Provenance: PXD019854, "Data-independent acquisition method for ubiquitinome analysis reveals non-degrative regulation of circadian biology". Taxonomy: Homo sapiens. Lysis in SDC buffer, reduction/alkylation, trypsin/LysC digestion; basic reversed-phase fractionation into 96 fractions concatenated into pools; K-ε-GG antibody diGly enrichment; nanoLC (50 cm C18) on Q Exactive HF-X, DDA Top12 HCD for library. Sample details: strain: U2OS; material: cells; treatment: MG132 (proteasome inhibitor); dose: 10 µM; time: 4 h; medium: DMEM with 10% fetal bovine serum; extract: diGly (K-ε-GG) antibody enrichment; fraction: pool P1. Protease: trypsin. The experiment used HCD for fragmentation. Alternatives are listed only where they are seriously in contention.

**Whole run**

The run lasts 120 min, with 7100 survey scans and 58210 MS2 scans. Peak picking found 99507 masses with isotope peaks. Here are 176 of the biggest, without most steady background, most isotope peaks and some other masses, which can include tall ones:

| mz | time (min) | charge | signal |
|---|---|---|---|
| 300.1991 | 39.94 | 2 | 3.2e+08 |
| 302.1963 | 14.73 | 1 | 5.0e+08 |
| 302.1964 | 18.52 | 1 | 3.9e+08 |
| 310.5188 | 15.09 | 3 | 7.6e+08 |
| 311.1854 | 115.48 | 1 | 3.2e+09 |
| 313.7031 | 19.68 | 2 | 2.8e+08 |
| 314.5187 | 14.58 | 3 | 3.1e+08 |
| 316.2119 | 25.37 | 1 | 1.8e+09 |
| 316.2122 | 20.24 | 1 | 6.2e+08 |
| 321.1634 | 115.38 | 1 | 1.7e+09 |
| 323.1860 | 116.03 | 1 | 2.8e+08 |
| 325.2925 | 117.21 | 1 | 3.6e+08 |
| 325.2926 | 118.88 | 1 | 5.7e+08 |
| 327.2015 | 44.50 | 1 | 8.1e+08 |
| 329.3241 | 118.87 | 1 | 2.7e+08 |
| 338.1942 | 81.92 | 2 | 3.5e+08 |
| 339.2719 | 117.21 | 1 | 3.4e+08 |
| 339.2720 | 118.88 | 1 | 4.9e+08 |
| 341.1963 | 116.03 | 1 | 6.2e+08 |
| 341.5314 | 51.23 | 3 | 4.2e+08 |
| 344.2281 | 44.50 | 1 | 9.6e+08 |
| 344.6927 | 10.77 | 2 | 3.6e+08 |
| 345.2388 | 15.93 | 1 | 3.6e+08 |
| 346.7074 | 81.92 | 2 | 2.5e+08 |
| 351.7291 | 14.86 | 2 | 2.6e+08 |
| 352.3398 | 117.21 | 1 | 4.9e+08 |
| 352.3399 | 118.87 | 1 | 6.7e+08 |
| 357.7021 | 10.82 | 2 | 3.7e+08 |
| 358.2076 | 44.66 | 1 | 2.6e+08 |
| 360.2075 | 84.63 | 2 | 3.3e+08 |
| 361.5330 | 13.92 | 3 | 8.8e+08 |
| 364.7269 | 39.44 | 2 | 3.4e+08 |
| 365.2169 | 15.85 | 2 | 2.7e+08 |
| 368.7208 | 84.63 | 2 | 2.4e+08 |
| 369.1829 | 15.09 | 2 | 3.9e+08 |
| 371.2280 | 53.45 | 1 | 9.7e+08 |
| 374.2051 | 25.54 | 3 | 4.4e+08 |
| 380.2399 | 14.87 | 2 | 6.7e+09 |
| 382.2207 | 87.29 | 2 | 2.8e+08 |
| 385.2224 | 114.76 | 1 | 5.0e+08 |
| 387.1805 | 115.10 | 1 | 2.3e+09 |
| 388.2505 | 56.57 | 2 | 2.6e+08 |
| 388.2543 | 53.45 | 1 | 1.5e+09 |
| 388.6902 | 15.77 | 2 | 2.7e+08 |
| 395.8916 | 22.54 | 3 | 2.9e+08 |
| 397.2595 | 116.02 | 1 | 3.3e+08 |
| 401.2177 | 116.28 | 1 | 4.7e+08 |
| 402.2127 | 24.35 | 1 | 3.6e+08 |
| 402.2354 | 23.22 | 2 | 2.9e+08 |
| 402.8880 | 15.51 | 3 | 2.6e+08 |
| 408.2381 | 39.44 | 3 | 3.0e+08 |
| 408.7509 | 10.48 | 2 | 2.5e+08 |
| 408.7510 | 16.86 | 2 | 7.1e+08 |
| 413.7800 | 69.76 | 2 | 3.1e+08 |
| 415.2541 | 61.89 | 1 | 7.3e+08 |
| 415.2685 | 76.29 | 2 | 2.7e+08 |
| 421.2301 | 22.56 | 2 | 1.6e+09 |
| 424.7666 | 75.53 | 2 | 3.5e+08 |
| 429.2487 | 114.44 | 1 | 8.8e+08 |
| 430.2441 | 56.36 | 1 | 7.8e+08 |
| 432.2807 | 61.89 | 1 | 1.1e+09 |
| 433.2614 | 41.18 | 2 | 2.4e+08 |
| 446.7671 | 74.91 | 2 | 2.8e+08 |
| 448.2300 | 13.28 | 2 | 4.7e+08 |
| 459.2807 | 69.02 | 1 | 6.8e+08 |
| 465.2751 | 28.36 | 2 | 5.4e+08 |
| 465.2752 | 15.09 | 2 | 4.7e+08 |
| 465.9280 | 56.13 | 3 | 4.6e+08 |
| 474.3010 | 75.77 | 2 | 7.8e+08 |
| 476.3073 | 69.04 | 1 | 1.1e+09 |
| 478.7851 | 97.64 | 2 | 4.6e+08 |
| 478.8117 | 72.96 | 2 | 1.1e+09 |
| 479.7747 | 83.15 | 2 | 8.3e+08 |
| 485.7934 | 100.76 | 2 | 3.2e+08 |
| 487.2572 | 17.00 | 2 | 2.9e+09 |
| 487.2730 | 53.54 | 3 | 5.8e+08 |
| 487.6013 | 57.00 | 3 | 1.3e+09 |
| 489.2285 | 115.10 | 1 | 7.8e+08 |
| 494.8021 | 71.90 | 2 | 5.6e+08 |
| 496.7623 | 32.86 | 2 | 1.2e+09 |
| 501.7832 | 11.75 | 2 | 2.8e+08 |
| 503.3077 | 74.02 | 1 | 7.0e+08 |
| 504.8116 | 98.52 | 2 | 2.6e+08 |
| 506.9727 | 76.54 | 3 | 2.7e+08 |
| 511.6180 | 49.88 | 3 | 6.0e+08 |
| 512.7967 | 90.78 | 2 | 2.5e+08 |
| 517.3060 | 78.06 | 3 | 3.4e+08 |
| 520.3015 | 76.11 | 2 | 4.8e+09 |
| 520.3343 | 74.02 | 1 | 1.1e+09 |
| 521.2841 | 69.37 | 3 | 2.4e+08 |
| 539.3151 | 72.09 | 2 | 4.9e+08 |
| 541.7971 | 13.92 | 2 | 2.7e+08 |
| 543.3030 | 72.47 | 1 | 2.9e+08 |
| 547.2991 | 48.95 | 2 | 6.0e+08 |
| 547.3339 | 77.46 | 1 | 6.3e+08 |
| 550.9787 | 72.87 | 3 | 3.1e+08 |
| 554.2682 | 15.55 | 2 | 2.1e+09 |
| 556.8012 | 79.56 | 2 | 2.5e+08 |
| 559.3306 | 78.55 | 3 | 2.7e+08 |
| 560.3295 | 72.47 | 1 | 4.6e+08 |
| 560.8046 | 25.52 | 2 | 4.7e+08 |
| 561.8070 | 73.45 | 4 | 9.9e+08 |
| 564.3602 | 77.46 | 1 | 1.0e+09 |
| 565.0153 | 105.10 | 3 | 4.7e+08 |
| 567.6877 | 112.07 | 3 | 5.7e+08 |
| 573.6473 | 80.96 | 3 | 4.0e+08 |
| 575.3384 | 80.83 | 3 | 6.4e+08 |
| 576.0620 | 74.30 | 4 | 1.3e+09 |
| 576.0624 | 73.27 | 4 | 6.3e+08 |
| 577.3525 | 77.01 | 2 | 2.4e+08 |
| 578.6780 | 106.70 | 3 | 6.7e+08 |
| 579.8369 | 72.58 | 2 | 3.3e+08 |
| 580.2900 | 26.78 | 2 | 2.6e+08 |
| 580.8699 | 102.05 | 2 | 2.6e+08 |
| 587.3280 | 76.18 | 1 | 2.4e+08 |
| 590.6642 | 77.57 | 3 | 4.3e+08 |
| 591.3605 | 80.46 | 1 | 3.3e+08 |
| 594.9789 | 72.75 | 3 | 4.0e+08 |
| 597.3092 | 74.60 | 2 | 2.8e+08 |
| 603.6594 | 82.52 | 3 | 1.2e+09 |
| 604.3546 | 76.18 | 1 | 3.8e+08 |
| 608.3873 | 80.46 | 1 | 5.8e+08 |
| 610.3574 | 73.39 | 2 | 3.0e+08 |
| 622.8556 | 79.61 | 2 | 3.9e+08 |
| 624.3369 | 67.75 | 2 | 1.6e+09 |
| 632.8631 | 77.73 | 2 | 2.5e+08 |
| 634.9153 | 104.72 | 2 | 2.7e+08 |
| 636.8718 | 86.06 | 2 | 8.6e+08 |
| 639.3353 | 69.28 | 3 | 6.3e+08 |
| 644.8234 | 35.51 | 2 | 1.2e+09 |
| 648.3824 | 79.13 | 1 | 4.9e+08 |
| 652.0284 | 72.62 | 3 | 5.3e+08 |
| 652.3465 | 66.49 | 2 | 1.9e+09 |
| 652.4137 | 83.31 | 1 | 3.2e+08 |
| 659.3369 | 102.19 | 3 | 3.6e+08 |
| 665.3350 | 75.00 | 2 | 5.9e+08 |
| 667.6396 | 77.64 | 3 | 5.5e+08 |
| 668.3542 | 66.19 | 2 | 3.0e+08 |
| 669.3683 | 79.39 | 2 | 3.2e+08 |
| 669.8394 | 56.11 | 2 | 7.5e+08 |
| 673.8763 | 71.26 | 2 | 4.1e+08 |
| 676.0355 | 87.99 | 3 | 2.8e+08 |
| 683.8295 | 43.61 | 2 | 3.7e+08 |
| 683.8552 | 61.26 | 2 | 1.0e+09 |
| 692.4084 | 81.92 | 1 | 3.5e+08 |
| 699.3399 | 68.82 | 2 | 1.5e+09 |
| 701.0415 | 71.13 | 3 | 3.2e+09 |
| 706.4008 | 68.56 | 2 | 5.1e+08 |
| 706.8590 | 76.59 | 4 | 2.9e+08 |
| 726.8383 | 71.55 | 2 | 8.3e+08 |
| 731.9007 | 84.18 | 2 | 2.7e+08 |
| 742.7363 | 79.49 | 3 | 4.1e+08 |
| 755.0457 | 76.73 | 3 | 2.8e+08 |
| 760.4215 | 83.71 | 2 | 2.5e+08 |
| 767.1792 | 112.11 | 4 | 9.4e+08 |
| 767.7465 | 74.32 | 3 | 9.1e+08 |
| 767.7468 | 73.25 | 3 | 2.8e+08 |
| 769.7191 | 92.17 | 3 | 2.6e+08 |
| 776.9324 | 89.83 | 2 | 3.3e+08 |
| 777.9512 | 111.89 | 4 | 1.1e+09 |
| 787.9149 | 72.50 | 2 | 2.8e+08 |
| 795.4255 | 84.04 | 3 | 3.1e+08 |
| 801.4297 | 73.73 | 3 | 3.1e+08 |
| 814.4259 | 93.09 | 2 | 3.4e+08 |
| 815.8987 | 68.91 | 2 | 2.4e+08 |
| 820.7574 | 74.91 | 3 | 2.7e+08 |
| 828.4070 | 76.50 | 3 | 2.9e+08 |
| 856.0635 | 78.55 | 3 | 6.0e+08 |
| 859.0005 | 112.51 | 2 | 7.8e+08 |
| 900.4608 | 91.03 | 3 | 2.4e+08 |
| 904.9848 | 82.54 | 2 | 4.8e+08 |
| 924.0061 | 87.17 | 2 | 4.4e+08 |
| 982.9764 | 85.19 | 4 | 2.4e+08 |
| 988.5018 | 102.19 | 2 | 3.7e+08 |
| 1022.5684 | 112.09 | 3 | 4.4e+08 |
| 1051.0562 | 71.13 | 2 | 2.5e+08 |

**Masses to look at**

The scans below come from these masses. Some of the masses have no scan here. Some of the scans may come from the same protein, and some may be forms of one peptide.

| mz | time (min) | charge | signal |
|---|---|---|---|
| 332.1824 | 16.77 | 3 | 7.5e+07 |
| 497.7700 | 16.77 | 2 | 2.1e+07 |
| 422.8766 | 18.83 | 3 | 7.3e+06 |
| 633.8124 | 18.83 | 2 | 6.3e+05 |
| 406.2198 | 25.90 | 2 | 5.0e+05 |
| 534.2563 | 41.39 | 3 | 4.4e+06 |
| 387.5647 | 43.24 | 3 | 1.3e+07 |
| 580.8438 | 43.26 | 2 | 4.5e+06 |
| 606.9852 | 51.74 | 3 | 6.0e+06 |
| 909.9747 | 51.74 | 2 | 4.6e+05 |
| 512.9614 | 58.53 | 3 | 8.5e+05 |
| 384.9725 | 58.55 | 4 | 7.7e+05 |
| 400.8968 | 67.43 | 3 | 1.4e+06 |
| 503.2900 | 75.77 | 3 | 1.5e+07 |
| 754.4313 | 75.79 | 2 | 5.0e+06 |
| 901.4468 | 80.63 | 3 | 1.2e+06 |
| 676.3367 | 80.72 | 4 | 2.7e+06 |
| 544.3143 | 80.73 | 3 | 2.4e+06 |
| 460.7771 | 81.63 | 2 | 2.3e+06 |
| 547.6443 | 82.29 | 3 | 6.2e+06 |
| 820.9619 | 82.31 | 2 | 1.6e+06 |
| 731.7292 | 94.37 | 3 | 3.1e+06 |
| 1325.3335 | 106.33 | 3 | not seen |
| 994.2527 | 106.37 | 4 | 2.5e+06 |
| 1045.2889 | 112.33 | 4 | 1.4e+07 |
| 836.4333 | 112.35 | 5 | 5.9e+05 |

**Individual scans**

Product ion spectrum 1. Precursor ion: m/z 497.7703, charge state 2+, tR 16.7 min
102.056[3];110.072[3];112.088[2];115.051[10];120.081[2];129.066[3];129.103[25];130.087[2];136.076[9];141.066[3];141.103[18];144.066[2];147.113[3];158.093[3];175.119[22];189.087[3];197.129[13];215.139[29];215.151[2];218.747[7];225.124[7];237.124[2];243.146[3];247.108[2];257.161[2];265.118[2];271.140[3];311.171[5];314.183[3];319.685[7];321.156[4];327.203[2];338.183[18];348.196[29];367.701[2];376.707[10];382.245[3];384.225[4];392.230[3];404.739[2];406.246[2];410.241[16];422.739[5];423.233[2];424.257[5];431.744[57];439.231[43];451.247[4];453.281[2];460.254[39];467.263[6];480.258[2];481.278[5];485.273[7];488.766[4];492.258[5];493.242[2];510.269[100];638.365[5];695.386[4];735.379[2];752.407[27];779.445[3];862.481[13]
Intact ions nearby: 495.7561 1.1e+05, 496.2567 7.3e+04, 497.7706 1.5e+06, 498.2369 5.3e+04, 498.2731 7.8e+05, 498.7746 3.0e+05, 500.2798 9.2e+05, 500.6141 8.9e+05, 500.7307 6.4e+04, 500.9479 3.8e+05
Possible peptides: {"ELK(gg)ATYR": "99%"}
Labelled peaks: {"y1": 175.12, "y2": 338.18, "y3": 439.23, "y4": 510.27, "y5": 752.41, "y5^2": 376.71, "b3": 485.27, "y1-NH3": 158.09, "y2-NH3": 321.16, "y4-H2O": 492.26, "y4-NH3": 493.24, "y5-NH3": 735.38, "y5-H2O^2": 367.70, "b2-H2O": 225.12, "b3-H2O": 467.26, "a1": 102.06, "a2": 215.14, "prec-H2O^2": 488.77, "TY-CO internal": 237.12, "TY-H2O internal": 247.11, "TY internal": 265.12, "K(gg)A internal": 314.18, "R-NH3 immonium": 112.09, "Y immonium": 136.08}

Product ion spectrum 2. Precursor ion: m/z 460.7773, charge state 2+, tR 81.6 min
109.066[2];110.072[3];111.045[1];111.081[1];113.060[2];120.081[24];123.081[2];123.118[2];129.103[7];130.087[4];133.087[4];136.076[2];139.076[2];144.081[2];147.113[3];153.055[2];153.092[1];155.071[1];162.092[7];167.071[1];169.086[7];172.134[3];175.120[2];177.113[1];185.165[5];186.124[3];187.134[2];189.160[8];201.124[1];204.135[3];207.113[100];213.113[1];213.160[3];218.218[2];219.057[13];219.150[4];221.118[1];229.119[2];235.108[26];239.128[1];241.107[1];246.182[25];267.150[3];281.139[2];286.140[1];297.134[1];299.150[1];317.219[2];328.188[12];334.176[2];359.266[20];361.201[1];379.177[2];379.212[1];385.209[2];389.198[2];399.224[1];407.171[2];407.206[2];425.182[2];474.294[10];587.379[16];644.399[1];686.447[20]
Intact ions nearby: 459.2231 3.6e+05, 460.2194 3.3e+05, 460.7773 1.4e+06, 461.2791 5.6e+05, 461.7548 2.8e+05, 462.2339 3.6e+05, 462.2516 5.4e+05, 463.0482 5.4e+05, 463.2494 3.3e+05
Possible peptides: not identified

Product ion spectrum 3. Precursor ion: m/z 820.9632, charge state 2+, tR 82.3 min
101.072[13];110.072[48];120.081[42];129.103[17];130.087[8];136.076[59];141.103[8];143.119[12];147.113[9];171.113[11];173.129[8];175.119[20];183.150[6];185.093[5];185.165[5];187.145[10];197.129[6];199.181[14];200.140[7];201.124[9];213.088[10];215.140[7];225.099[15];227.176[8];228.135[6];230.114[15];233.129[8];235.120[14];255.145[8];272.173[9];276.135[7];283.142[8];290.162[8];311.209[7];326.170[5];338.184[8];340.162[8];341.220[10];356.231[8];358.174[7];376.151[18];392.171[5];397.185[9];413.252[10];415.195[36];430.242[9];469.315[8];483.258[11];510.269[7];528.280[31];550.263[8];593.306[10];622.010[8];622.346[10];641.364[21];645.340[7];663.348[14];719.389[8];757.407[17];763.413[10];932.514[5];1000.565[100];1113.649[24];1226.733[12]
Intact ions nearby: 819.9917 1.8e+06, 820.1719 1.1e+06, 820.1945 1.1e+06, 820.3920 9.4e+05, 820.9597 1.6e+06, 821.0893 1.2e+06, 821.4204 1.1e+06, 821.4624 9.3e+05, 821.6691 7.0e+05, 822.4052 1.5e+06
Possible peptides: {"DGK(gg)LLPAITILGC(cam)R": "90%"}
Labelled peaks: {"y1": 175.12, "y3": 392.17, "y6": 719.39, "y9": 1000.57, "y10": 1113.65, "y11": 1226.73, "b3": 415.20, "b4": 528.28, "b5": 641.36, "b3-H2O": 397.19, "b4-H2O": 510.27, "GK(gg)L internal": 413.25, "K(gg)LL internal": 469.32}

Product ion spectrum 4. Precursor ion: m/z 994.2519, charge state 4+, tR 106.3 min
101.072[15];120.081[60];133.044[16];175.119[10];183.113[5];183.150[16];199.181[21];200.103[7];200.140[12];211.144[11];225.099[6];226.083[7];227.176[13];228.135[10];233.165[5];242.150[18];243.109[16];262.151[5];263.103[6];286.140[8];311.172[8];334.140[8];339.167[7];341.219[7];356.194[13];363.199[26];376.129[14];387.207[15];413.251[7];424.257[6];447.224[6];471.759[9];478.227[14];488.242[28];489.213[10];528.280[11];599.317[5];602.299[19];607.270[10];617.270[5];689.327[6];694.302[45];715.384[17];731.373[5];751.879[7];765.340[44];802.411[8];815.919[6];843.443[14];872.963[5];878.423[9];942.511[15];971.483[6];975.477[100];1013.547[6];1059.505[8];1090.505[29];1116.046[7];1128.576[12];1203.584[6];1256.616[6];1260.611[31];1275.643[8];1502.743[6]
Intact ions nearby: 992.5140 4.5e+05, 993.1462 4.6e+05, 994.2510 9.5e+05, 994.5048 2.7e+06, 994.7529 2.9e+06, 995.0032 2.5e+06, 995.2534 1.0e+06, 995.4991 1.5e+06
Possible peptides: {"LLC(cam)SQLQVADFLQNILAQEDTAK(gg)GLDPLASEDTSR": "99%"}
Labelled peaks: {"y1": 175.12, "y2": 262.15, "y3": 363.20, "y4": 478.23, "y5": 607.27, "y6": 694.30, "y7": 765.34, "y8": 878.42, "y9": 975.48, "y9^2": 488.24, "y10": 1090.51, "y11": 1203.58, "y12": 1260.61, "y13": 1502.74, "y13^2": 751.88, "y19^2": 1059.51, "y20^2": 1116.05, "b2": 227.18, "b3": 387.21, "b5": 602.30, "b6": 715.38, "b7": 843.44, "b8": 942.51, "b9": 1013.55, "b10": 1128.58, "b11": 1275.64, "a2": 199.18, "PL-CO internal": 183.15, "AQ internal": 200.10, "QV-CO internal": 200.14, "PL internal": 211.14, "QV internal": 228.14, "QL internal": 242.15, "QN internal": 243.11, "DF internal": 263.10, "VAD internal": 286.14, "ADF internal": 334.14, "LQV internal": 341.22, "LQN internal": 356.19, "C(cam)SQ internal": 376.13, "K(gg)GL internal": 413.25, "ADFL internal": 447.22, "LC(cam)SQ internal": 489.21, "K(gg)GLD internal": 528.28, "Q immonium": 101.07, "F immonium": 120.08, "C(cam) immonium": 133.04}

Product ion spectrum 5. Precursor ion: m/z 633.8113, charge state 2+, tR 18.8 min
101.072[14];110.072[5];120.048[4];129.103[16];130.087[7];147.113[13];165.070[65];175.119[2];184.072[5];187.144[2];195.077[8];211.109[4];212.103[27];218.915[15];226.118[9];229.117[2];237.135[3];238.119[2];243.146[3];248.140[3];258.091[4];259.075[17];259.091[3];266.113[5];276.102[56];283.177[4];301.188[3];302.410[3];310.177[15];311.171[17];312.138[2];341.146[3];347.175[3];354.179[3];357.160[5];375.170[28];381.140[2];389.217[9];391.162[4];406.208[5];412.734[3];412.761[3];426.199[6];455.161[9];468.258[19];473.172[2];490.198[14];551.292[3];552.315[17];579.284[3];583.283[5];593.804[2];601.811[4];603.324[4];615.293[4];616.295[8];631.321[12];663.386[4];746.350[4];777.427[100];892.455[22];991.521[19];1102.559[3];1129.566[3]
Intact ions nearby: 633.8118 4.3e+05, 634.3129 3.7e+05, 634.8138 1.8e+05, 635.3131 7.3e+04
Possible peptides: {"M(ox)QVDPQK(gg)YK": "99%"}
Labelled peaks: {"y1": 147.11, "y2": 310.18, "y3": 552.32, "y5": 777.43, "y5^2": 389.22, "y6": 892.46, "y7": 991.52, "b2": 276.10, "b3": 375.17, "b4": 490.20, "y1-H2O": 129.10, "y1-NH3": 130.09, "y8-NH3": 1102.56, "y8-H2O^2": 551.29, "b2-CH4SO": 212.10, "b2-H2O": 258.09, "b2-NH3": 259.08, "b3-CH4SO": 311.17, "b3-H2O": 357.16, "b4-CH4SO": 426.20, "b4-NH3": 473.17, "a1": 120.05, "a3": 347.18, "prec-CH4SO^2": 601.81, "PQ internal": 226.12, "DPQ internal": 341.15, "K(gg)Y internal": 406.21, "PQK(gg) internal": 468.26, "DPQK(gg) internal": 583.28, "PQK(gg)Y internal": 631.32, "Q immonium": 101.07}

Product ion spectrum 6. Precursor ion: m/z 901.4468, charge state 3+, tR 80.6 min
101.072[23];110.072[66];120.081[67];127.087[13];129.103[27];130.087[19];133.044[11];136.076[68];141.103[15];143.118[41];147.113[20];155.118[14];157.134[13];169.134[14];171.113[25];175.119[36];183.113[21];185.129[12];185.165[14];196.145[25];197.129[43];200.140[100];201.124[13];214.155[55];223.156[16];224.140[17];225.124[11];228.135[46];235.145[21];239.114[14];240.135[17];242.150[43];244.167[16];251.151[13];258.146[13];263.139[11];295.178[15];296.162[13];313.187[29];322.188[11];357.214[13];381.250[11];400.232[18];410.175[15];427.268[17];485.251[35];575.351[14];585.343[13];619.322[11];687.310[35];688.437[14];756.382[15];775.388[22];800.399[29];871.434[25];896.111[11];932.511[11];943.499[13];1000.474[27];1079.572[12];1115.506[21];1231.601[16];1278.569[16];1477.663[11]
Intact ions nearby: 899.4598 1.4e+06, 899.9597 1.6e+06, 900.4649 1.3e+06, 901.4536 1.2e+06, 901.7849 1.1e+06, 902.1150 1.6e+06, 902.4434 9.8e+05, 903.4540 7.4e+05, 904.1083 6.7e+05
Possible peptides: {"QLALK(gg)AFTHTAQYDEAISDYFR": "99%"}
Labelled peaks: {"y1": 175.12, "y2": 322.19, "y3": 485.25, "y5": 687.31, "y6": 800.40, "y7": 871.43, "y8": 1000.47, "y9": 1115.51, "y10": 1278.57, "y12": 1477.66, "b2": 242.15, "b3": 313.19, "b2-H2O": 224.14, "b2-NH3": 225.12, "b3-H2O": 295.18, "b3-NH3": 296.16, "a1": 101.07, "a2": 214.16, "LA-CO internal": 157.13, "IS-H2O internal": 183.11, "LA internal": 185.13, "IS internal": 201.12, "TH internal": 239.11, "ALK(gg) internal": 427.27, "H immonium": 110.07, "F immonium": 120.08, "Y immonium": 136.08}

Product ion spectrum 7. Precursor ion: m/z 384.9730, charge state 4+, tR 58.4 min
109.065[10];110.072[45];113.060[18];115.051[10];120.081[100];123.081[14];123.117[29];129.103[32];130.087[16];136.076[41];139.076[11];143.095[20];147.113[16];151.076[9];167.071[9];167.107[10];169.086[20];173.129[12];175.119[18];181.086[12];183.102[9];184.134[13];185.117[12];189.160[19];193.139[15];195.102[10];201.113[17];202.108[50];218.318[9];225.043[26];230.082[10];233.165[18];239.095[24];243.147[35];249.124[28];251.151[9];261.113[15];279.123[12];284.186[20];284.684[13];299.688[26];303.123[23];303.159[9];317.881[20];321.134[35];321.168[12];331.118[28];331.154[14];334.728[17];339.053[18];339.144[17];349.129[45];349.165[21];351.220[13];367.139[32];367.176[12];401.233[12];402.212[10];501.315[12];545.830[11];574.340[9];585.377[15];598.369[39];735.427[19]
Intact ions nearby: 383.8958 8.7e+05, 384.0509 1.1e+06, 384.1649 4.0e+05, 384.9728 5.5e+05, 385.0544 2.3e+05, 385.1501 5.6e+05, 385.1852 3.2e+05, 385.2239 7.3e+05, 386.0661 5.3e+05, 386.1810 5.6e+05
Possible peptides: {"IFEGIK(gg)HPNLVR": "99%"}
Labelled peaks: {"y1": 175.12, "y4": 501.32, "y5": 598.37, "y5^2": 299.69, "y6": 735.43, "y8^2": 545.83, "y9^2": 574.34, "b2-H2O": 243.15, "a2": 233.17, "HPN internal": 349.17, "H immonium": 110.07, "F immonium": 120.08}

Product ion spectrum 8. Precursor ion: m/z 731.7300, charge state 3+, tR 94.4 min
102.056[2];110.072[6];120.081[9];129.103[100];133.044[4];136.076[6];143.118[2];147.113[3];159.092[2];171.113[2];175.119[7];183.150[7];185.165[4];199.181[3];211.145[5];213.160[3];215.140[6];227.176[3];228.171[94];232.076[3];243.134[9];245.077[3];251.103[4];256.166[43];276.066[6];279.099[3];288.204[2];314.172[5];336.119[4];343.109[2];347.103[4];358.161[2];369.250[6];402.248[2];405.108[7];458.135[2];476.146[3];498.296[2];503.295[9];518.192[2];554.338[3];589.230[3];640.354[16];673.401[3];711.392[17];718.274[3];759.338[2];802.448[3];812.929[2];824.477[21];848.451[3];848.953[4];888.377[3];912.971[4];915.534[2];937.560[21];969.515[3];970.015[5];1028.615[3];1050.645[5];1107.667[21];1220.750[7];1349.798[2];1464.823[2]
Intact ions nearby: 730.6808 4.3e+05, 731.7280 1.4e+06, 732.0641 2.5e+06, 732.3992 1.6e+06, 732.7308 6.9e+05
Possible peptides: {"(cam)-VVIEAC(cam)DELGIILAHTNLR": "70%"}
Labelled peaks: {"y1": 175.12, "y2": 288.20, "y3": 402.25, "y4": 503.30, "y5": 640.35, "y6": 711.39, "y7": 824.48, "y8": 937.56, "y9": 1050.65, "y10": 1107.67, "y10^2": 554.34, "y11": 1220.75, "y12": 1349.80, "y13": 1464.82, "y14^2": 812.93, "y15^2": 848.45, "y16^2": 912.97, "y17^2": 969.52, "b2": 256.17, "b3": 369.25, "b4": 498.30, "a1": 129.10, "a2": 228.17, "LG-CO internal": 143.12, "LG internal": 171.11, "VI-CO internal": 185.17, "II-CO internal": 199.18, "VI internal": 213.16, "IE-CO internal": 215.14, "II internal": 227.18, "AC(cam) internal": 232.08, "IE internal": 243.13, "DE internal": 245.08, "C(cam)D internal": 276.07, "IEA internal": 314.17, "AC(cam)D internal": 347.10, "DEL internal": 358.16, "C(cam)DE internal": 405.11, "EAC(cam)D internal": 476.15, "C(cam)DEL internal": 518.19, "E immonium": 102.06, "H immonium": 110.07, "C(cam) immonium": 133.04, "y15^2+i": 848.95, "y17^2+i": 970.02}

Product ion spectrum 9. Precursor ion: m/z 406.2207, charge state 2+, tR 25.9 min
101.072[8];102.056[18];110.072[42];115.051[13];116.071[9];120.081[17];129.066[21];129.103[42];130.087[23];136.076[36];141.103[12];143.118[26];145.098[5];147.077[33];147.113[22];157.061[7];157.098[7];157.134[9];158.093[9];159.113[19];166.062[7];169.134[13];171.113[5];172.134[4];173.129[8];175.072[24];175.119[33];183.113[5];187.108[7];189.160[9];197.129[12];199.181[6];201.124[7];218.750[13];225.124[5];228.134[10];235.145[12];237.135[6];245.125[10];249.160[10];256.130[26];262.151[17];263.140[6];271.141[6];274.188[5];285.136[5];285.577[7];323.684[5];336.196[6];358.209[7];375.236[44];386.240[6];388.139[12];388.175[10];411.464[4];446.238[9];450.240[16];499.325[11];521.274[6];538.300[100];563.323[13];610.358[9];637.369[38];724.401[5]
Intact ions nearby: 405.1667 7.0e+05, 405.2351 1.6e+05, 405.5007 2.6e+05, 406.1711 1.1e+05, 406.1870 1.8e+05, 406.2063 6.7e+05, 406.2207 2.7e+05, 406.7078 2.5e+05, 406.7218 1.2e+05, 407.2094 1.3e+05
Possible peptides: {"SSVYLSR": "98%"}
Labelled peaks: {"y1": 175.12, "y2": 262.15, "y3": 375.24, "y4": 538.30, "y5": 637.37, "y6": 724.40, "b2": 175.07, "y1-NH3": 158.09, "y2-NH3": 245.13, "y3-NH3": 358.21, "y4-NH3": 521.27, "b2-H2O": 157.06, "b3-H2O": 256.13, "a2": 147.08, "SV-CO internal": 159.11, "LS-CO internal": 173.13, "LS-H2O internal": 183.11, "SV internal": 187.11, "LS internal": 201.12, "VY-CO internal": 235.15, "VY internal": 263.14, "Y immonium": 136.08}

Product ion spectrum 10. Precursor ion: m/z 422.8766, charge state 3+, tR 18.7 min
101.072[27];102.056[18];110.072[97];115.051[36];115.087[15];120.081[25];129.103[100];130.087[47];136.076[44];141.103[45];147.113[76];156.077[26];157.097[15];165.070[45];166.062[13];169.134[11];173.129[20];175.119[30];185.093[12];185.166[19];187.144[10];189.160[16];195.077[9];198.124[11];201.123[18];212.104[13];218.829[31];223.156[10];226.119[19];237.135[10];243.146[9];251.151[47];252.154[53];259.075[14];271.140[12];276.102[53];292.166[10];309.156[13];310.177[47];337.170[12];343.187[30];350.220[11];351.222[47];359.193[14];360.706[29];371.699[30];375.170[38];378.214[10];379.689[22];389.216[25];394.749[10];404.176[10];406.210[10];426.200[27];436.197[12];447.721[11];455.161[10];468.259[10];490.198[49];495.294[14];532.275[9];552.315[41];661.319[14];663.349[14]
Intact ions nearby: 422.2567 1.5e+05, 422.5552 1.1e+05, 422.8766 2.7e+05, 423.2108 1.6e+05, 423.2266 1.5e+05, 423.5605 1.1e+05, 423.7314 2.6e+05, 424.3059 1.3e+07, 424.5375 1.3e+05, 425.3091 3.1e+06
Same neutral mass as scan 5, in a different charge state and at about the same time. The peaks in common include that scan's b2, b3, b4, y1, y2, y3 and y5^2.
Possible peptides: {"M(ox)QVDPQK(gg)YK": "99%"}
Labelled peaks: {"y1": 147.11, "y2": 310.18, "y3": 552.32, "y5^2": 389.22, "b2": 276.10, "b3": 375.17, "b4": 490.20, "y1-H2O": 129.10, "y1-NH3": 130.09, "y2-H2O": 292.17, "y4-NH3": 663.35, "b2-CH4SO": 212.10, "b2-NH3": 259.08, "b4-CH4SO": 426.20, "PQK(gg) internal": 468.26, "Q immonium": 101.07, "Y immonium": 136.08}

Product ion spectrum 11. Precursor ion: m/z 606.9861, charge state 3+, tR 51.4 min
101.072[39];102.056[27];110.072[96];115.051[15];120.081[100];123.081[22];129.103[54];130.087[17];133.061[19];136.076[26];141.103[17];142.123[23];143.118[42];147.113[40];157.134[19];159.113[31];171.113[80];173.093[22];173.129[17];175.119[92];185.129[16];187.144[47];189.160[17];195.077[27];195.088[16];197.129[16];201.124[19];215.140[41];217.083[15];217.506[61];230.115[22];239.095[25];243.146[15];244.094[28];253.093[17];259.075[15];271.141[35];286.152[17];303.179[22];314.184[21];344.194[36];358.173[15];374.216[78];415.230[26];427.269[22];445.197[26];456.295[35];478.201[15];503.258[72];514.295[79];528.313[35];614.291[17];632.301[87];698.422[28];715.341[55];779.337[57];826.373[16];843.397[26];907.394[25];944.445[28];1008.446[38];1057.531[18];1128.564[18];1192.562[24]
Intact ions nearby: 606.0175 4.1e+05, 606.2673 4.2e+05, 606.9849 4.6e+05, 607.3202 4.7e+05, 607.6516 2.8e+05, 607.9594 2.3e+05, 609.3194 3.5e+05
Possible peptides: {"IGLTK(gg)ALTQM(ox)EEAQR": "99%"}
Labelled peaks: {"y1": 175.12, "y2": 303.18, "y3": 374.22, "y4": 503.26, "y5": 632.30, "y6": 779.34, "y7": 907.39, "y8": 1008.45, "y10": 1192.56, "b2": 171.11, "b6": 698.42, "y2-NH3": 286.15, "y5-H2O": 614.29, "y6-CH4SO": 715.34, "y7-CH4SO": 843.40, "y7-H2O^2": 445.20, "y8-CH4SO": 944.45, "y9-CH4SO": 1057.53, "y10-CH4SO": 1128.56, "a2": 143.12, "TK(gg)A internal": 415.23, "K(gg)AL internal": 427.27, "LTK(gg)A internal": 528.31, "Q immonium": 101.07, "E immonium": 102.06}

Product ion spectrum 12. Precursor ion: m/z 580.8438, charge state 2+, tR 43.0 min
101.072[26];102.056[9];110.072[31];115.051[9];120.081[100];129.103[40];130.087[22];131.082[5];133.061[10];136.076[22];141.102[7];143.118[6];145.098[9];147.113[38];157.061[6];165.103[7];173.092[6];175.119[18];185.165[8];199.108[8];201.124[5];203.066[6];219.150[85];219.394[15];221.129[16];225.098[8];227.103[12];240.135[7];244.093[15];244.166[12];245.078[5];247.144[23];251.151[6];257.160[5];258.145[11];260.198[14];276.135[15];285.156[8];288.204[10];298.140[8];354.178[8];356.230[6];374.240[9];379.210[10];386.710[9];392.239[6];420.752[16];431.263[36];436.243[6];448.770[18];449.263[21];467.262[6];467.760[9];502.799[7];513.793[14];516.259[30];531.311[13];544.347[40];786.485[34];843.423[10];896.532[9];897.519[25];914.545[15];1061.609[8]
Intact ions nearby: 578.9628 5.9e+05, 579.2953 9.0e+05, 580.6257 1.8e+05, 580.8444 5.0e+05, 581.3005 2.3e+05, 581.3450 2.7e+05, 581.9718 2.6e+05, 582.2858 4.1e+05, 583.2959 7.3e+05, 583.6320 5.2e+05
Possible peptides: {"VFQK(gg)LGNLK": "99%"}
Labelled peaks: {"y1": 147.11, "y2": 260.20, "y3": 374.24, "y4": 431.26, "y5": 544.35, "y6": 786.49, "y7": 914.55, "y8": 1061.61, "y8^2": 531.31, "b2": 247.14, "y1-H2O": 129.10, "y1-NH3": 130.09, "y3-H2O": 356.23, "y7-NH3": 897.52, "y7-NH3^2": 449.26, "a2": 219.15, "FQ internal": 276.14, "LGN internal": 285.16, "Q immonium": 101.07, "F immonium": 120.08}

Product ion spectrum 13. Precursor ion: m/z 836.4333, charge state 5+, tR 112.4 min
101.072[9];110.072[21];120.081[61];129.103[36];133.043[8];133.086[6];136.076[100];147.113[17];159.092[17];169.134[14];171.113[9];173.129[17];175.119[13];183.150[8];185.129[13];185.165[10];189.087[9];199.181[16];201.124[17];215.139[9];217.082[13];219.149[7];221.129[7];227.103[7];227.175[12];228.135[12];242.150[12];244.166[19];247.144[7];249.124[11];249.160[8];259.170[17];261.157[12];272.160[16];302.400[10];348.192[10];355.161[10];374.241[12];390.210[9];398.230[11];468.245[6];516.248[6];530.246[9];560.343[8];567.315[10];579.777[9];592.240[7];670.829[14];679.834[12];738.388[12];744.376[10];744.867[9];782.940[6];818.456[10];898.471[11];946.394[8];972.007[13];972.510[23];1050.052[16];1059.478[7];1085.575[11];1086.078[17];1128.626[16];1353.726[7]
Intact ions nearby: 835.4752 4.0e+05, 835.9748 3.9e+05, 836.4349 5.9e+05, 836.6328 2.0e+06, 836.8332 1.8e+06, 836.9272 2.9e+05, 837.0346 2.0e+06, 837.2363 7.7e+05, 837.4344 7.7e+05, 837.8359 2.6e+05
Possible peptides: {"SEC(cam)SKPEQLVVTFVAGYIAGVFC(cam)AIVSHPADSVVSVLNK": "90%"}
Labelled peaks: {"y1": 147.11, "y2": 261.16, "y3": 374.24, "y5": 560.34, "y11": 1128.63, "y15^2": 782.94, "y16^2": 818.46, "y17^2": 898.47, "y18^2": 972.01, "y20^2": 1050.05, "y21^2": 1085.58, "b2": 217.08, "b5": 592.24, "b8": 946.39, "b9": 1059.48, "b9^2": 530.25, "b10^2": 579.78, "b12^2": 679.83, "y1-H2O": 129.10, "y5-NH3^2": 272.16, "b12-H2O^2": 670.83, "a2": 189.09, "VA internal": 171.11, "VT-CO internal": 173.13, "IA internal": 185.13, "VT internal": 201.12, "FV-CO internal": 219.15, "TF-CO internal": 221.13, "PE internal": 227.10, "LN internal": 228.14, "QL internal": 242.15, "FV internal": 247.14, "TF internal": 249.12, "VTF internal": 348.19, "PEQ internal": 355.16, "PEQL internal": 468.25, "PEQLV internal": 567.32, "Q immonium": 101.07, "H immonium": 110.07, "F immonium": 120.08, "C(cam) immonium": 133.04, "Y immonium": 136.08, "y18^2+i": 972.51, "y21^2+i": 1086.08}

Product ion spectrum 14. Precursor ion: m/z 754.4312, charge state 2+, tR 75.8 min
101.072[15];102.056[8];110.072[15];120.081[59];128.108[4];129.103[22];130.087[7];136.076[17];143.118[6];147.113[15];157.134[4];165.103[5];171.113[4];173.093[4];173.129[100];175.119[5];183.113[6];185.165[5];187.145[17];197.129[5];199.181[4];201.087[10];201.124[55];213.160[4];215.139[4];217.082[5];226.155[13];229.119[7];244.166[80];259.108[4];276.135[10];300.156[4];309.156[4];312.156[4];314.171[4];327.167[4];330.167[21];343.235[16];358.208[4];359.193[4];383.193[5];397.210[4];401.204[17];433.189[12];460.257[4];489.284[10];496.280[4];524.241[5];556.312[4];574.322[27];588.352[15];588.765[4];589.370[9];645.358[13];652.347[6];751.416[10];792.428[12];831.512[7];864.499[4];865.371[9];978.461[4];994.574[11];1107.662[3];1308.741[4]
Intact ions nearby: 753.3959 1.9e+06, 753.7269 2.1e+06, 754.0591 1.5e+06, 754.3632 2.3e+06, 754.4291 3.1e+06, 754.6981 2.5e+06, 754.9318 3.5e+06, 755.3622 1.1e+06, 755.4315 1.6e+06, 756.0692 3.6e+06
Possible peptides: {"TVEALYK(gg)FVVPK": "99%"}
Labelled peaks: {"y1": 147.11, "y2": 244.17, "y3": 343.24, "y5": 589.37, "y6": 831.51, "y7": 994.57, "y8": 1107.66, "b2": 201.12, "b3": 330.17, "b4": 401.20, "y1-H2O": 129.10, "y1-NH3": 130.09, "y2-H2O": 226.16, "b2-H2O": 183.11, "b3-H2O": 312.16, "b4-H2O": 383.19, "b5-H2O": 496.28, "a2": 173.13, "EA-CO internal": 173.09, "VP internal": 197.13, "EA internal": 201.09, "VE internal": 229.12, "VEA internal": 300.16, "EAL internal": 314.17, "K(gg)FV internal": 489.28, "K(gg)FVV internal": 588.35, "YK(gg)FV internal": 652.35, "E immonium": 102.06, "F immonium": 120.08, "Y immonium": 136.08}

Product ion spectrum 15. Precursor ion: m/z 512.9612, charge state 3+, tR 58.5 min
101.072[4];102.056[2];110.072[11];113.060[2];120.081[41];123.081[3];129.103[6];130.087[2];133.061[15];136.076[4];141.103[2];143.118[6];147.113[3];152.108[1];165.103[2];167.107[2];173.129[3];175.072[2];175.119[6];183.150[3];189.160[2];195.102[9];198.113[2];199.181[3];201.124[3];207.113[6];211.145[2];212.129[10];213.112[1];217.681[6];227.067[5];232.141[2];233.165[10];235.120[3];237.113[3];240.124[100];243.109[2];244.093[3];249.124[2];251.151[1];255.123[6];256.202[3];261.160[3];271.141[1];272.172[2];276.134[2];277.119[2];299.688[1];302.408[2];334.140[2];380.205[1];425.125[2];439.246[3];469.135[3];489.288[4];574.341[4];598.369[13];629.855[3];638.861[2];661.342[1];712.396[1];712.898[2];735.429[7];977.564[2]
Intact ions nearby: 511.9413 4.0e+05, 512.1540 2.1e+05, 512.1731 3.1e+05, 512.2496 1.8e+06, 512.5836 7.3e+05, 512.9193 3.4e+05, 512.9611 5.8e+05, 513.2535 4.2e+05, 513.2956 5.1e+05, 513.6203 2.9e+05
Same neutral mass as scan 7, in a different charge state and at about the same time. The peaks in common include scan 7's y1, y5, y5^2, y6 and y9^2.
Possible peptides: {"IFEGIK(gg)HPNLVR": "99%"}
Labelled peaks: {"y1": 175.12, "y5": 598.37, "y5^2": 299.69, "y6": 735.43, "y7": 977.56, "y7^2": 489.29, "y9^2": 574.34, "y10^2": 638.86, "y11^2": 712.40, "b2": 261.16, "y10-H2O^2": 629.86, "a2": 233.17, "FEG internal": 334.14, "E immonium": 102.06, "H immonium": 110.07, "F immonium": 120.08, "y11^2+i": 712.90}

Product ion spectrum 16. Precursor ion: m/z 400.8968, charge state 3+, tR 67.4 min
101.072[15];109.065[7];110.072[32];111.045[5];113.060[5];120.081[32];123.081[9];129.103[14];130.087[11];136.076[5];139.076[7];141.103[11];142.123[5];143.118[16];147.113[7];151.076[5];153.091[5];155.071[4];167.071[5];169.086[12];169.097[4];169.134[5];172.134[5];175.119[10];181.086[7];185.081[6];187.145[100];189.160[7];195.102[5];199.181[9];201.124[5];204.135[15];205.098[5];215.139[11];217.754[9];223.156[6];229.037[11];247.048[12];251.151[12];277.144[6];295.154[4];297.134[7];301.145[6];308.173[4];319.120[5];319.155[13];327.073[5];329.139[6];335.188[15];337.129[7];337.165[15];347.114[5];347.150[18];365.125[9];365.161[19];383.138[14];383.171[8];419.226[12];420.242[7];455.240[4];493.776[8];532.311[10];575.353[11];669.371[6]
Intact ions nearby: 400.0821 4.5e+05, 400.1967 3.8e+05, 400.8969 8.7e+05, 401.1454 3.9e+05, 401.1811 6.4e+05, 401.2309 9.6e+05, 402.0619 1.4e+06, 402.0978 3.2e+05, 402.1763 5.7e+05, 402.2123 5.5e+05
Possible peptides: not identified

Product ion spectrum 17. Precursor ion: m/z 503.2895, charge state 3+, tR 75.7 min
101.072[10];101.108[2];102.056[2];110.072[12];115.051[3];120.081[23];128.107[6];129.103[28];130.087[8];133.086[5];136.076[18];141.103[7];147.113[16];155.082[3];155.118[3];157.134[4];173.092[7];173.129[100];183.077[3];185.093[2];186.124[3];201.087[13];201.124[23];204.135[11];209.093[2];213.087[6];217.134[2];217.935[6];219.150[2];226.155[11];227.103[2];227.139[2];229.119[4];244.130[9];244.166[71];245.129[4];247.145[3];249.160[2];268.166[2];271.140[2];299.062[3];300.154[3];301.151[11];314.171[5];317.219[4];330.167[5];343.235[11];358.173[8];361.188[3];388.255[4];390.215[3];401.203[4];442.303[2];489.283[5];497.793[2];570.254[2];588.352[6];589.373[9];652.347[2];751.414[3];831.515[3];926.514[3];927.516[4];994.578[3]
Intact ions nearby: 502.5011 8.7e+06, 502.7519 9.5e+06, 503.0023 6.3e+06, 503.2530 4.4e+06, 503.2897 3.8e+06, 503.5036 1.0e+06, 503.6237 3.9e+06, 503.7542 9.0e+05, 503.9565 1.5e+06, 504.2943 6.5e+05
Same neutral mass as scan 14, at another charge and at about the same time. The peaks in common include that scan's b3, b4, y1, y2, y3, y5, y6 and y7.
Possible peptides: {"TVEALYK(gg)FVVPK": "99%"}
Labelled peaks: {"y1": 147.11, "y2": 244.17, "y3": 343.24, "y4": 442.30, "y5": 589.37, "y6": 831.52, "y7": 994.58, "y7^2": 497.79, "b2": 201.12, "b3": 330.17, "b4": 401.20, "y1-H2O": 129.10, "y1-NH3": 130.09, "y2-H2O": 226.16, "y2-NH3": 227.14, "y7-NH3^2": 489.28, "a2": 173.13, "EA-CO internal": 173.09, "EA-H2O internal": 183.08, "EA internal": 201.09, "FV-CO internal": 219.15, "VE internal": 229.12, "FV internal": 247.15, "VEA internal": 300.15, "EAL internal": 314.17, "K(gg)F internal": 390.22, "K(gg)FVV internal": 588.35, "YK(gg)FV internal": 652.35, "K immonium": 101.11, "E immonium": 102.06, "F immonium": 120.08, "Y immonium": 136.08}

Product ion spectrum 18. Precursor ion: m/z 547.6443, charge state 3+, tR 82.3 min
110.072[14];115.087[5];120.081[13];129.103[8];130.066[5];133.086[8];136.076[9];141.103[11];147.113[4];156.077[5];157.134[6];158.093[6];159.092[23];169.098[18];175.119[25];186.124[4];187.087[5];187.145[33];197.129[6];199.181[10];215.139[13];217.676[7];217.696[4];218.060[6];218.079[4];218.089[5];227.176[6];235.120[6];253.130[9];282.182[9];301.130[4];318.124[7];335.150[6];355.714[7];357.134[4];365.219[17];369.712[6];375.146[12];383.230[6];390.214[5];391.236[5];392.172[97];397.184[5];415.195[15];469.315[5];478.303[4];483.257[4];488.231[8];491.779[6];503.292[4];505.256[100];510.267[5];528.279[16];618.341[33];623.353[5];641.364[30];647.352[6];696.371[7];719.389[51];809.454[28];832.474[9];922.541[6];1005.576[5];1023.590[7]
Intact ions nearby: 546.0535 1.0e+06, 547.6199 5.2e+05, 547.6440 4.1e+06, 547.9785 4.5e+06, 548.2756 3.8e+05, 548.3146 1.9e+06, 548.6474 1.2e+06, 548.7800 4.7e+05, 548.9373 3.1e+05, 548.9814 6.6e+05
The same neutral mass as scan 3, in a different charge state and at about the same time. Recurring here: that scan's b3, b4, b5, y1, y3 and y6.
Possible peptides: {"DGK(gg)LLPAITILGC(cam)R": "99%"}
Labelled peaks: {"y1": 175.12, "y2": 335.15, "y3": 392.17, "y4": 505.26, "y4^2": 253.13, "y5": 618.34, "y6": 719.39, "y7": 832.47, "b3": 415.20, "b4": 528.28, "b5": 641.36, "b6^2": 369.71, "b7": 809.45, "b8": 922.54, "b9": 1023.59, "y1-NH3": 158.09, "y2-NH3": 318.12, "y3-NH3": 375.15, "y4-NH3": 488.23, "y9-H2O^2": 491.78, "b3-H2O": 397.18, "b4-H2O": 510.27, "b5-H2O": 623.35, "b9-H2O": 1005.58, "b9-H2O^2": 503.29, "PA-CO internal": 141.10, "PA internal": 169.10, "IT-CO internal": 187.15, "IT-H2O internal": 197.13, "LL-CO internal": 199.18, "IT internal": 215.14, "GC(cam) internal": 218.06, "LL internal": 227.18, "LPA internal": 282.18, "PAIT internal": 383.23, "K(gg)LL internal": 469.32}

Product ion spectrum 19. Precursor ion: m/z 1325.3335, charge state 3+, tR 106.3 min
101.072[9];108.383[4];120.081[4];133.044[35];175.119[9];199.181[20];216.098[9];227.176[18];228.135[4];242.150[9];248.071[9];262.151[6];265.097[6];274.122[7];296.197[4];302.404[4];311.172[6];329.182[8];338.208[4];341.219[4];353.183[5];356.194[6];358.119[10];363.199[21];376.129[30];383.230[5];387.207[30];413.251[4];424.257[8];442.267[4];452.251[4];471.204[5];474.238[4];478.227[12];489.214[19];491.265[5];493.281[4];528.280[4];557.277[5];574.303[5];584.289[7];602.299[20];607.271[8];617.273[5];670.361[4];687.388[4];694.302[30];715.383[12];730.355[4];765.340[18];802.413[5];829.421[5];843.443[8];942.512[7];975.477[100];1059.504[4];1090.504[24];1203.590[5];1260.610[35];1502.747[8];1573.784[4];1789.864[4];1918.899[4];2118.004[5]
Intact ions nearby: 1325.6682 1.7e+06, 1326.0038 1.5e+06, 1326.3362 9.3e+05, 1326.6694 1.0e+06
The same neutral mass as scan 4, in a different charge state and at about the same time. The peaks in common include that scan's y6, y7, y9, y10, y11, y12, y13 and y19^2.
Possible peptides: {"LLC(cam)SQLQVADFLQNILAQEDTAK(gg)GLDPLASEDTSR": "99%"}
Labelled peaks: {"y1": 175.12, "y2": 262.15, "y3": 363.20, "y4": 478.23, "y5": 607.27, "y6": 694.30, "y7": 765.34, "y9": 975.48, "y10": 1090.50, "y11": 1203.59, "y12": 1260.61, "y13": 1502.75, "y14": 1573.78, "y16": 1789.86, "y17": 1918.90, "y19": 2118.00, "y19^2": 1059.50, "b2": 227.18, "b3": 387.21, "b4": 474.24, "b5": 602.30, "b6": 715.38, "b7": 843.44, "b8": 942.51, "b5-H2O": 584.29, "a2": 199.18, "a5": 574.30, "a6": 687.39, "SQ internal": 216.10, "QV internal": 228.14, "QL internal": 242.15, "C(cam)S internal": 248.07, "LC(cam) internal": 274.12, "SQL-H2O internal": 311.17, "SQL internal": 329.18, "LQV internal": 341.22, "LQN internal": 356.19, "C(cam)SQ-H2O internal": 358.12, "C(cam)SQ internal": 376.13, "K(gg)GL internal": 413.25, "LC(cam)SQ internal": 489.21, "K(gg)GLD internal": 528.28, "Q immonium": 101.07, "F immonium": 120.08, "C(cam) immonium": 133.04}

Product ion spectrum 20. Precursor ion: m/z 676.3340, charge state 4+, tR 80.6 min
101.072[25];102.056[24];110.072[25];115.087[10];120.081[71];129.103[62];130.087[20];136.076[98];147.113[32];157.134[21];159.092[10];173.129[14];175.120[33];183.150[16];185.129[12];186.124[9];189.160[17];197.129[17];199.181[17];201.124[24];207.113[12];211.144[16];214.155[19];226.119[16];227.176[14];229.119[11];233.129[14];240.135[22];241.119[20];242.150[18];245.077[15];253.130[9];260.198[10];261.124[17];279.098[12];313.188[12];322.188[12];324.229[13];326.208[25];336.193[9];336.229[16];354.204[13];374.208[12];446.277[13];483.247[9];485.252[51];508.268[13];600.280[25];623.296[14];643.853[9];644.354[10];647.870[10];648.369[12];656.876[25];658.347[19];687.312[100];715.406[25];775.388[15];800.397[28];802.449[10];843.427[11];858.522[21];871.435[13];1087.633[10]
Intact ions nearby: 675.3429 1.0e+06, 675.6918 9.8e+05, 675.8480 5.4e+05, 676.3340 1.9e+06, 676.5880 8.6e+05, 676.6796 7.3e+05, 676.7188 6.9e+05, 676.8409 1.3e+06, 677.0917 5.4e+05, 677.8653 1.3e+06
Same neutral mass as scan 6, at another charge and at about the same time. Shared peaks include that scan's b2, b3, y1, y2, y3, y5, y6 and y7.
Possible peptides: {"QLALK(gg)AFTHTAQYDEAISDYFR": "90%"}
Labelled peaks: {"y1": 175.12, "y2": 322.19, "y3": 485.25, "y4": 600.28, "y5": 687.31, "y6": 800.40, "y7": 871.44, "b2": 242.15, "b3": 313.19, "b14-NH3^2": 843.43, "a1": 101.07, "a2": 214.16, "LA-CO internal": 157.13, "IS-CO internal": 173.13, "LA internal": 185.13, "IS internal": 201.12, "DE internal": 245.08, "YD internal": 279.10, "E immonium": 102.06, "H immonium": 110.07, "F immonium": 120.08, "Y immonium": 136.08}

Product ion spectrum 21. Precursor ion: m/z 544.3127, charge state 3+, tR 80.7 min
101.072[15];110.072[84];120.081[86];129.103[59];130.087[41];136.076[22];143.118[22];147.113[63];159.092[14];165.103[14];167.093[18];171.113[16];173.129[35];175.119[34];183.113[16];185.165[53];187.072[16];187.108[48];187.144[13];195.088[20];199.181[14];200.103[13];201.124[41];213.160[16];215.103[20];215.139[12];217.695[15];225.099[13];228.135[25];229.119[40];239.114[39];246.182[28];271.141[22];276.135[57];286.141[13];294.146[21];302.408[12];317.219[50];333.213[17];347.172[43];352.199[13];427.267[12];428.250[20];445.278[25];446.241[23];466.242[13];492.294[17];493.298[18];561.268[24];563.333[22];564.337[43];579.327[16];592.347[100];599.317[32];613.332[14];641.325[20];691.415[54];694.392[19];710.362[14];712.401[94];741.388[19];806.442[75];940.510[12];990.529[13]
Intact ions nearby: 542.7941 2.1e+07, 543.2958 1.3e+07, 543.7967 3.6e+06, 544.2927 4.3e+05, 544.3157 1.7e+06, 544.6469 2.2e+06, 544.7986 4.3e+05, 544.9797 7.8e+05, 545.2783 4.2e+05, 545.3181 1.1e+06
Possible peptides: {"VK(gg)AEGLLDVFQAVK": "99%"}
Labelled peaks: {"y1": 147.11, "y2": 246.18, "y3": 317.22, "y4": 445.28, "y5": 592.35, "y6": 691.42, "y7": 806.44, "b5": 599.32, "b6": 712.40, "b8": 940.51, "y1-H2O": 129.10, "y1-NH3": 130.09, "y4-H2O": 427.27, "y4-NH3": 428.25, "b6-H2O": 694.39, "FQA internal": 347.17, "VFQA internal": 446.24, "Q immonium": 101.07, "F immonium": 120.08}

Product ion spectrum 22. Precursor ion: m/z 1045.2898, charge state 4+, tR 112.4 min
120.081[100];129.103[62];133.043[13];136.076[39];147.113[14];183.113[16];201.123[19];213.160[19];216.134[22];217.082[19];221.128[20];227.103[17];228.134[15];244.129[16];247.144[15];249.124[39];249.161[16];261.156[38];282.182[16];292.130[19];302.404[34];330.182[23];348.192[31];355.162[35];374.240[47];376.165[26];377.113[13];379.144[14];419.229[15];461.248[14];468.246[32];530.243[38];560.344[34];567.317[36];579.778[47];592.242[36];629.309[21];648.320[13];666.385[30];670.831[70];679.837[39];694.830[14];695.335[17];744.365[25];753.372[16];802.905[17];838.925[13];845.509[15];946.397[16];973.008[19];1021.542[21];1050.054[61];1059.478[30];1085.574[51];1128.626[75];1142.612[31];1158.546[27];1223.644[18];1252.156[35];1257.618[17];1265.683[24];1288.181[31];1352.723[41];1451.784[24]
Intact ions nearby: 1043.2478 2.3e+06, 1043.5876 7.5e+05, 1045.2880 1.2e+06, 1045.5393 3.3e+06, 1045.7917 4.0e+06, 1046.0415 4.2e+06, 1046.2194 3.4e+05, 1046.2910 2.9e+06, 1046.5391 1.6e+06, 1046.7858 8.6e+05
Same neutral mass as scan 13, at another charge and at about the same time. The peaks in common include scan 13's b12^2, y1, y2, y3, y5, y11, y20^2 and y21^2.
Possible peptides: {"SEC(cam)SKPEQLVVTFVAGYIAGVFC(cam)AIVSHPADSVVSVLNK": "99%"}
Labelled peaks: {"y1": 147.11, "y2": 261.16, "y3": 374.24, "y5": 560.34, "y8": 845.51, "y11": 1128.63, "y12": 1265.68, "y13": 1352.72, "y14": 1451.78, "y19^2": 1021.54, "y20^2": 1050.05, "y21^2": 1085.57, "y23^2": 1223.64, "y24^2": 1252.16, "b2": 217.08, "b3": 377.11, "b5": 592.24, "b8": 946.40, "b9": 1059.48, "b9^2": 530.24, "b10": 1158.55, "b10^2": 579.78, "b11": 1257.62, "b11^2": 629.31, "b12^2": 679.84, "b13^2": 753.37, "b14^2": 802.91, "y1-H2O": 129.10, "y2-NH3": 244.13, "b12-H2O^2": 670.83, "b13-H2O^2": 744.37, "VT-H2O internal": 183.11, "VT internal": 201.12, "LV internal": 213.16, "SK internal": 216.13, "TF-CO internal": 221.13, "PE internal": 227.10, "LN internal": 228.13, "FV internal": 247.14, "TF internal": 249.12, "AGY internal": 292.13, "VTF-H2O internal": 330.18, "VTF internal": 348.19, "PEQ internal": 355.16, "C(cam)SK internal": 376.17, "FC(cam)A internal": 379.14, "TFVA internal": 419.23, "PEQL internal": 468.25, "PEQLV internal": 567.32, "PEQLVV internal": 666.39, "F immonium": 120.08, "C(cam) immonium": 133.04, "Y immonium": 136.08}

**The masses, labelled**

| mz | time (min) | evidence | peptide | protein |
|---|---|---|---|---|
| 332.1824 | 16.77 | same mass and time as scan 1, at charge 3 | ELK(gg)ATYR | ZWINT |
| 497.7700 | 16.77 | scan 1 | ELK(gg)ATYR | ZWINT |
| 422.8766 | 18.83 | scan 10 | M(ox)QVDPQK(gg)YK | SLC25A3 |
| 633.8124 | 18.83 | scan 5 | M(ox)QVDPQK(gg)YK | SLC25A3 |
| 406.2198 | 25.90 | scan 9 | SSVYLSR | ELP1 (or a close relative) |
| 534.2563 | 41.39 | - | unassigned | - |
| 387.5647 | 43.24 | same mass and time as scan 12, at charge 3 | VFQK(gg)LGNLK | ZWINT |
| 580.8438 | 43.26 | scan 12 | VFQK(gg)LGNLK | ZWINT |
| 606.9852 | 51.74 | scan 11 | IGLTK(gg)ALTQM(ox)EEAQR | ZWINT |
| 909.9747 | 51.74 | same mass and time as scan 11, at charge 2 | IGLTK(gg)ALTQM(ox)EEAQR | ZWINT |
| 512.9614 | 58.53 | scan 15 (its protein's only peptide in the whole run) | IFEGIK(gg)HPNLVR | MAP3K4 (rests on one peptide) |
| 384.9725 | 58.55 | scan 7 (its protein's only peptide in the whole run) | IFEGIK(gg)HPNLVR | MAP3K4 (rests on one peptide) |
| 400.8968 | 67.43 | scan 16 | unassigned | - |
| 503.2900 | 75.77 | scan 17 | TVEALYK(gg)FVVPK | SLC25A3 |
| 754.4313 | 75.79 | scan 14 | TVEALYK(gg)FVVPK | SLC25A3 |
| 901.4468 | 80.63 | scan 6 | QLALK(gg)AFTHTAQYDEAISDYFR | ATIC |
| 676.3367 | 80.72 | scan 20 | QLALK(gg)AFTHTAQYDEAISDYFR | ATIC |
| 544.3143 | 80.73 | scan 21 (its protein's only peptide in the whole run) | VK(gg)AEGLLDVFQAVK | PTPRE (rests on one peptide) |
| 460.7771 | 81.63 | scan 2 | unassigned | - |
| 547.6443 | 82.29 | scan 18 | DGK(gg)LLPAITILGC(cam)R | GMPPA |
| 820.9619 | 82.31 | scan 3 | DGK(gg)LLPAITILGC(cam)R | GMPPA |
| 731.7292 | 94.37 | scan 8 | (cam)-VVIEAC(cam)DELGIILAHTNLR (uncertain) | ATIC, if the peptide is right |
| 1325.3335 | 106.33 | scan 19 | LLC(cam)SQLQVADFLQNILAQEDTAK(gg)GLDPLASEDTSR | ZWINT |
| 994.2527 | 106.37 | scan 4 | LLC(cam)SQLQVADFLQNILAQEDTAK(gg)GLDPLASEDTSR | ZWINT |
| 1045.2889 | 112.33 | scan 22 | SEC(cam)SKPEQLVVTFVAGYIAGVFC(cam)AIVSHPADSVVSVLNK | SLC25A3 |
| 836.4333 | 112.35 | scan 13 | SEC(cam)SKPEQLVVTFVAGYIAGVFC(cam)AIVSHPADSVVSVLNK | SLC25A3 |

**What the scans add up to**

- Scans 1, 4, 11, 12 and 19: 4 peptides of Outer kinetochore KNL1 complex subunit ZWINT (ZWINT, O95229). These scans cover residues 52-86, 98-104, 112-126 and 188-196 of its 277 residues.
- Scans 5, 10, 13, 14, 17 and 22: 3 peptides of Solute carrier family 25 member 3 (SLC25A3, Q00325). These scans cover residues 93-101, 241-252 and 255-293 of its 362 residues.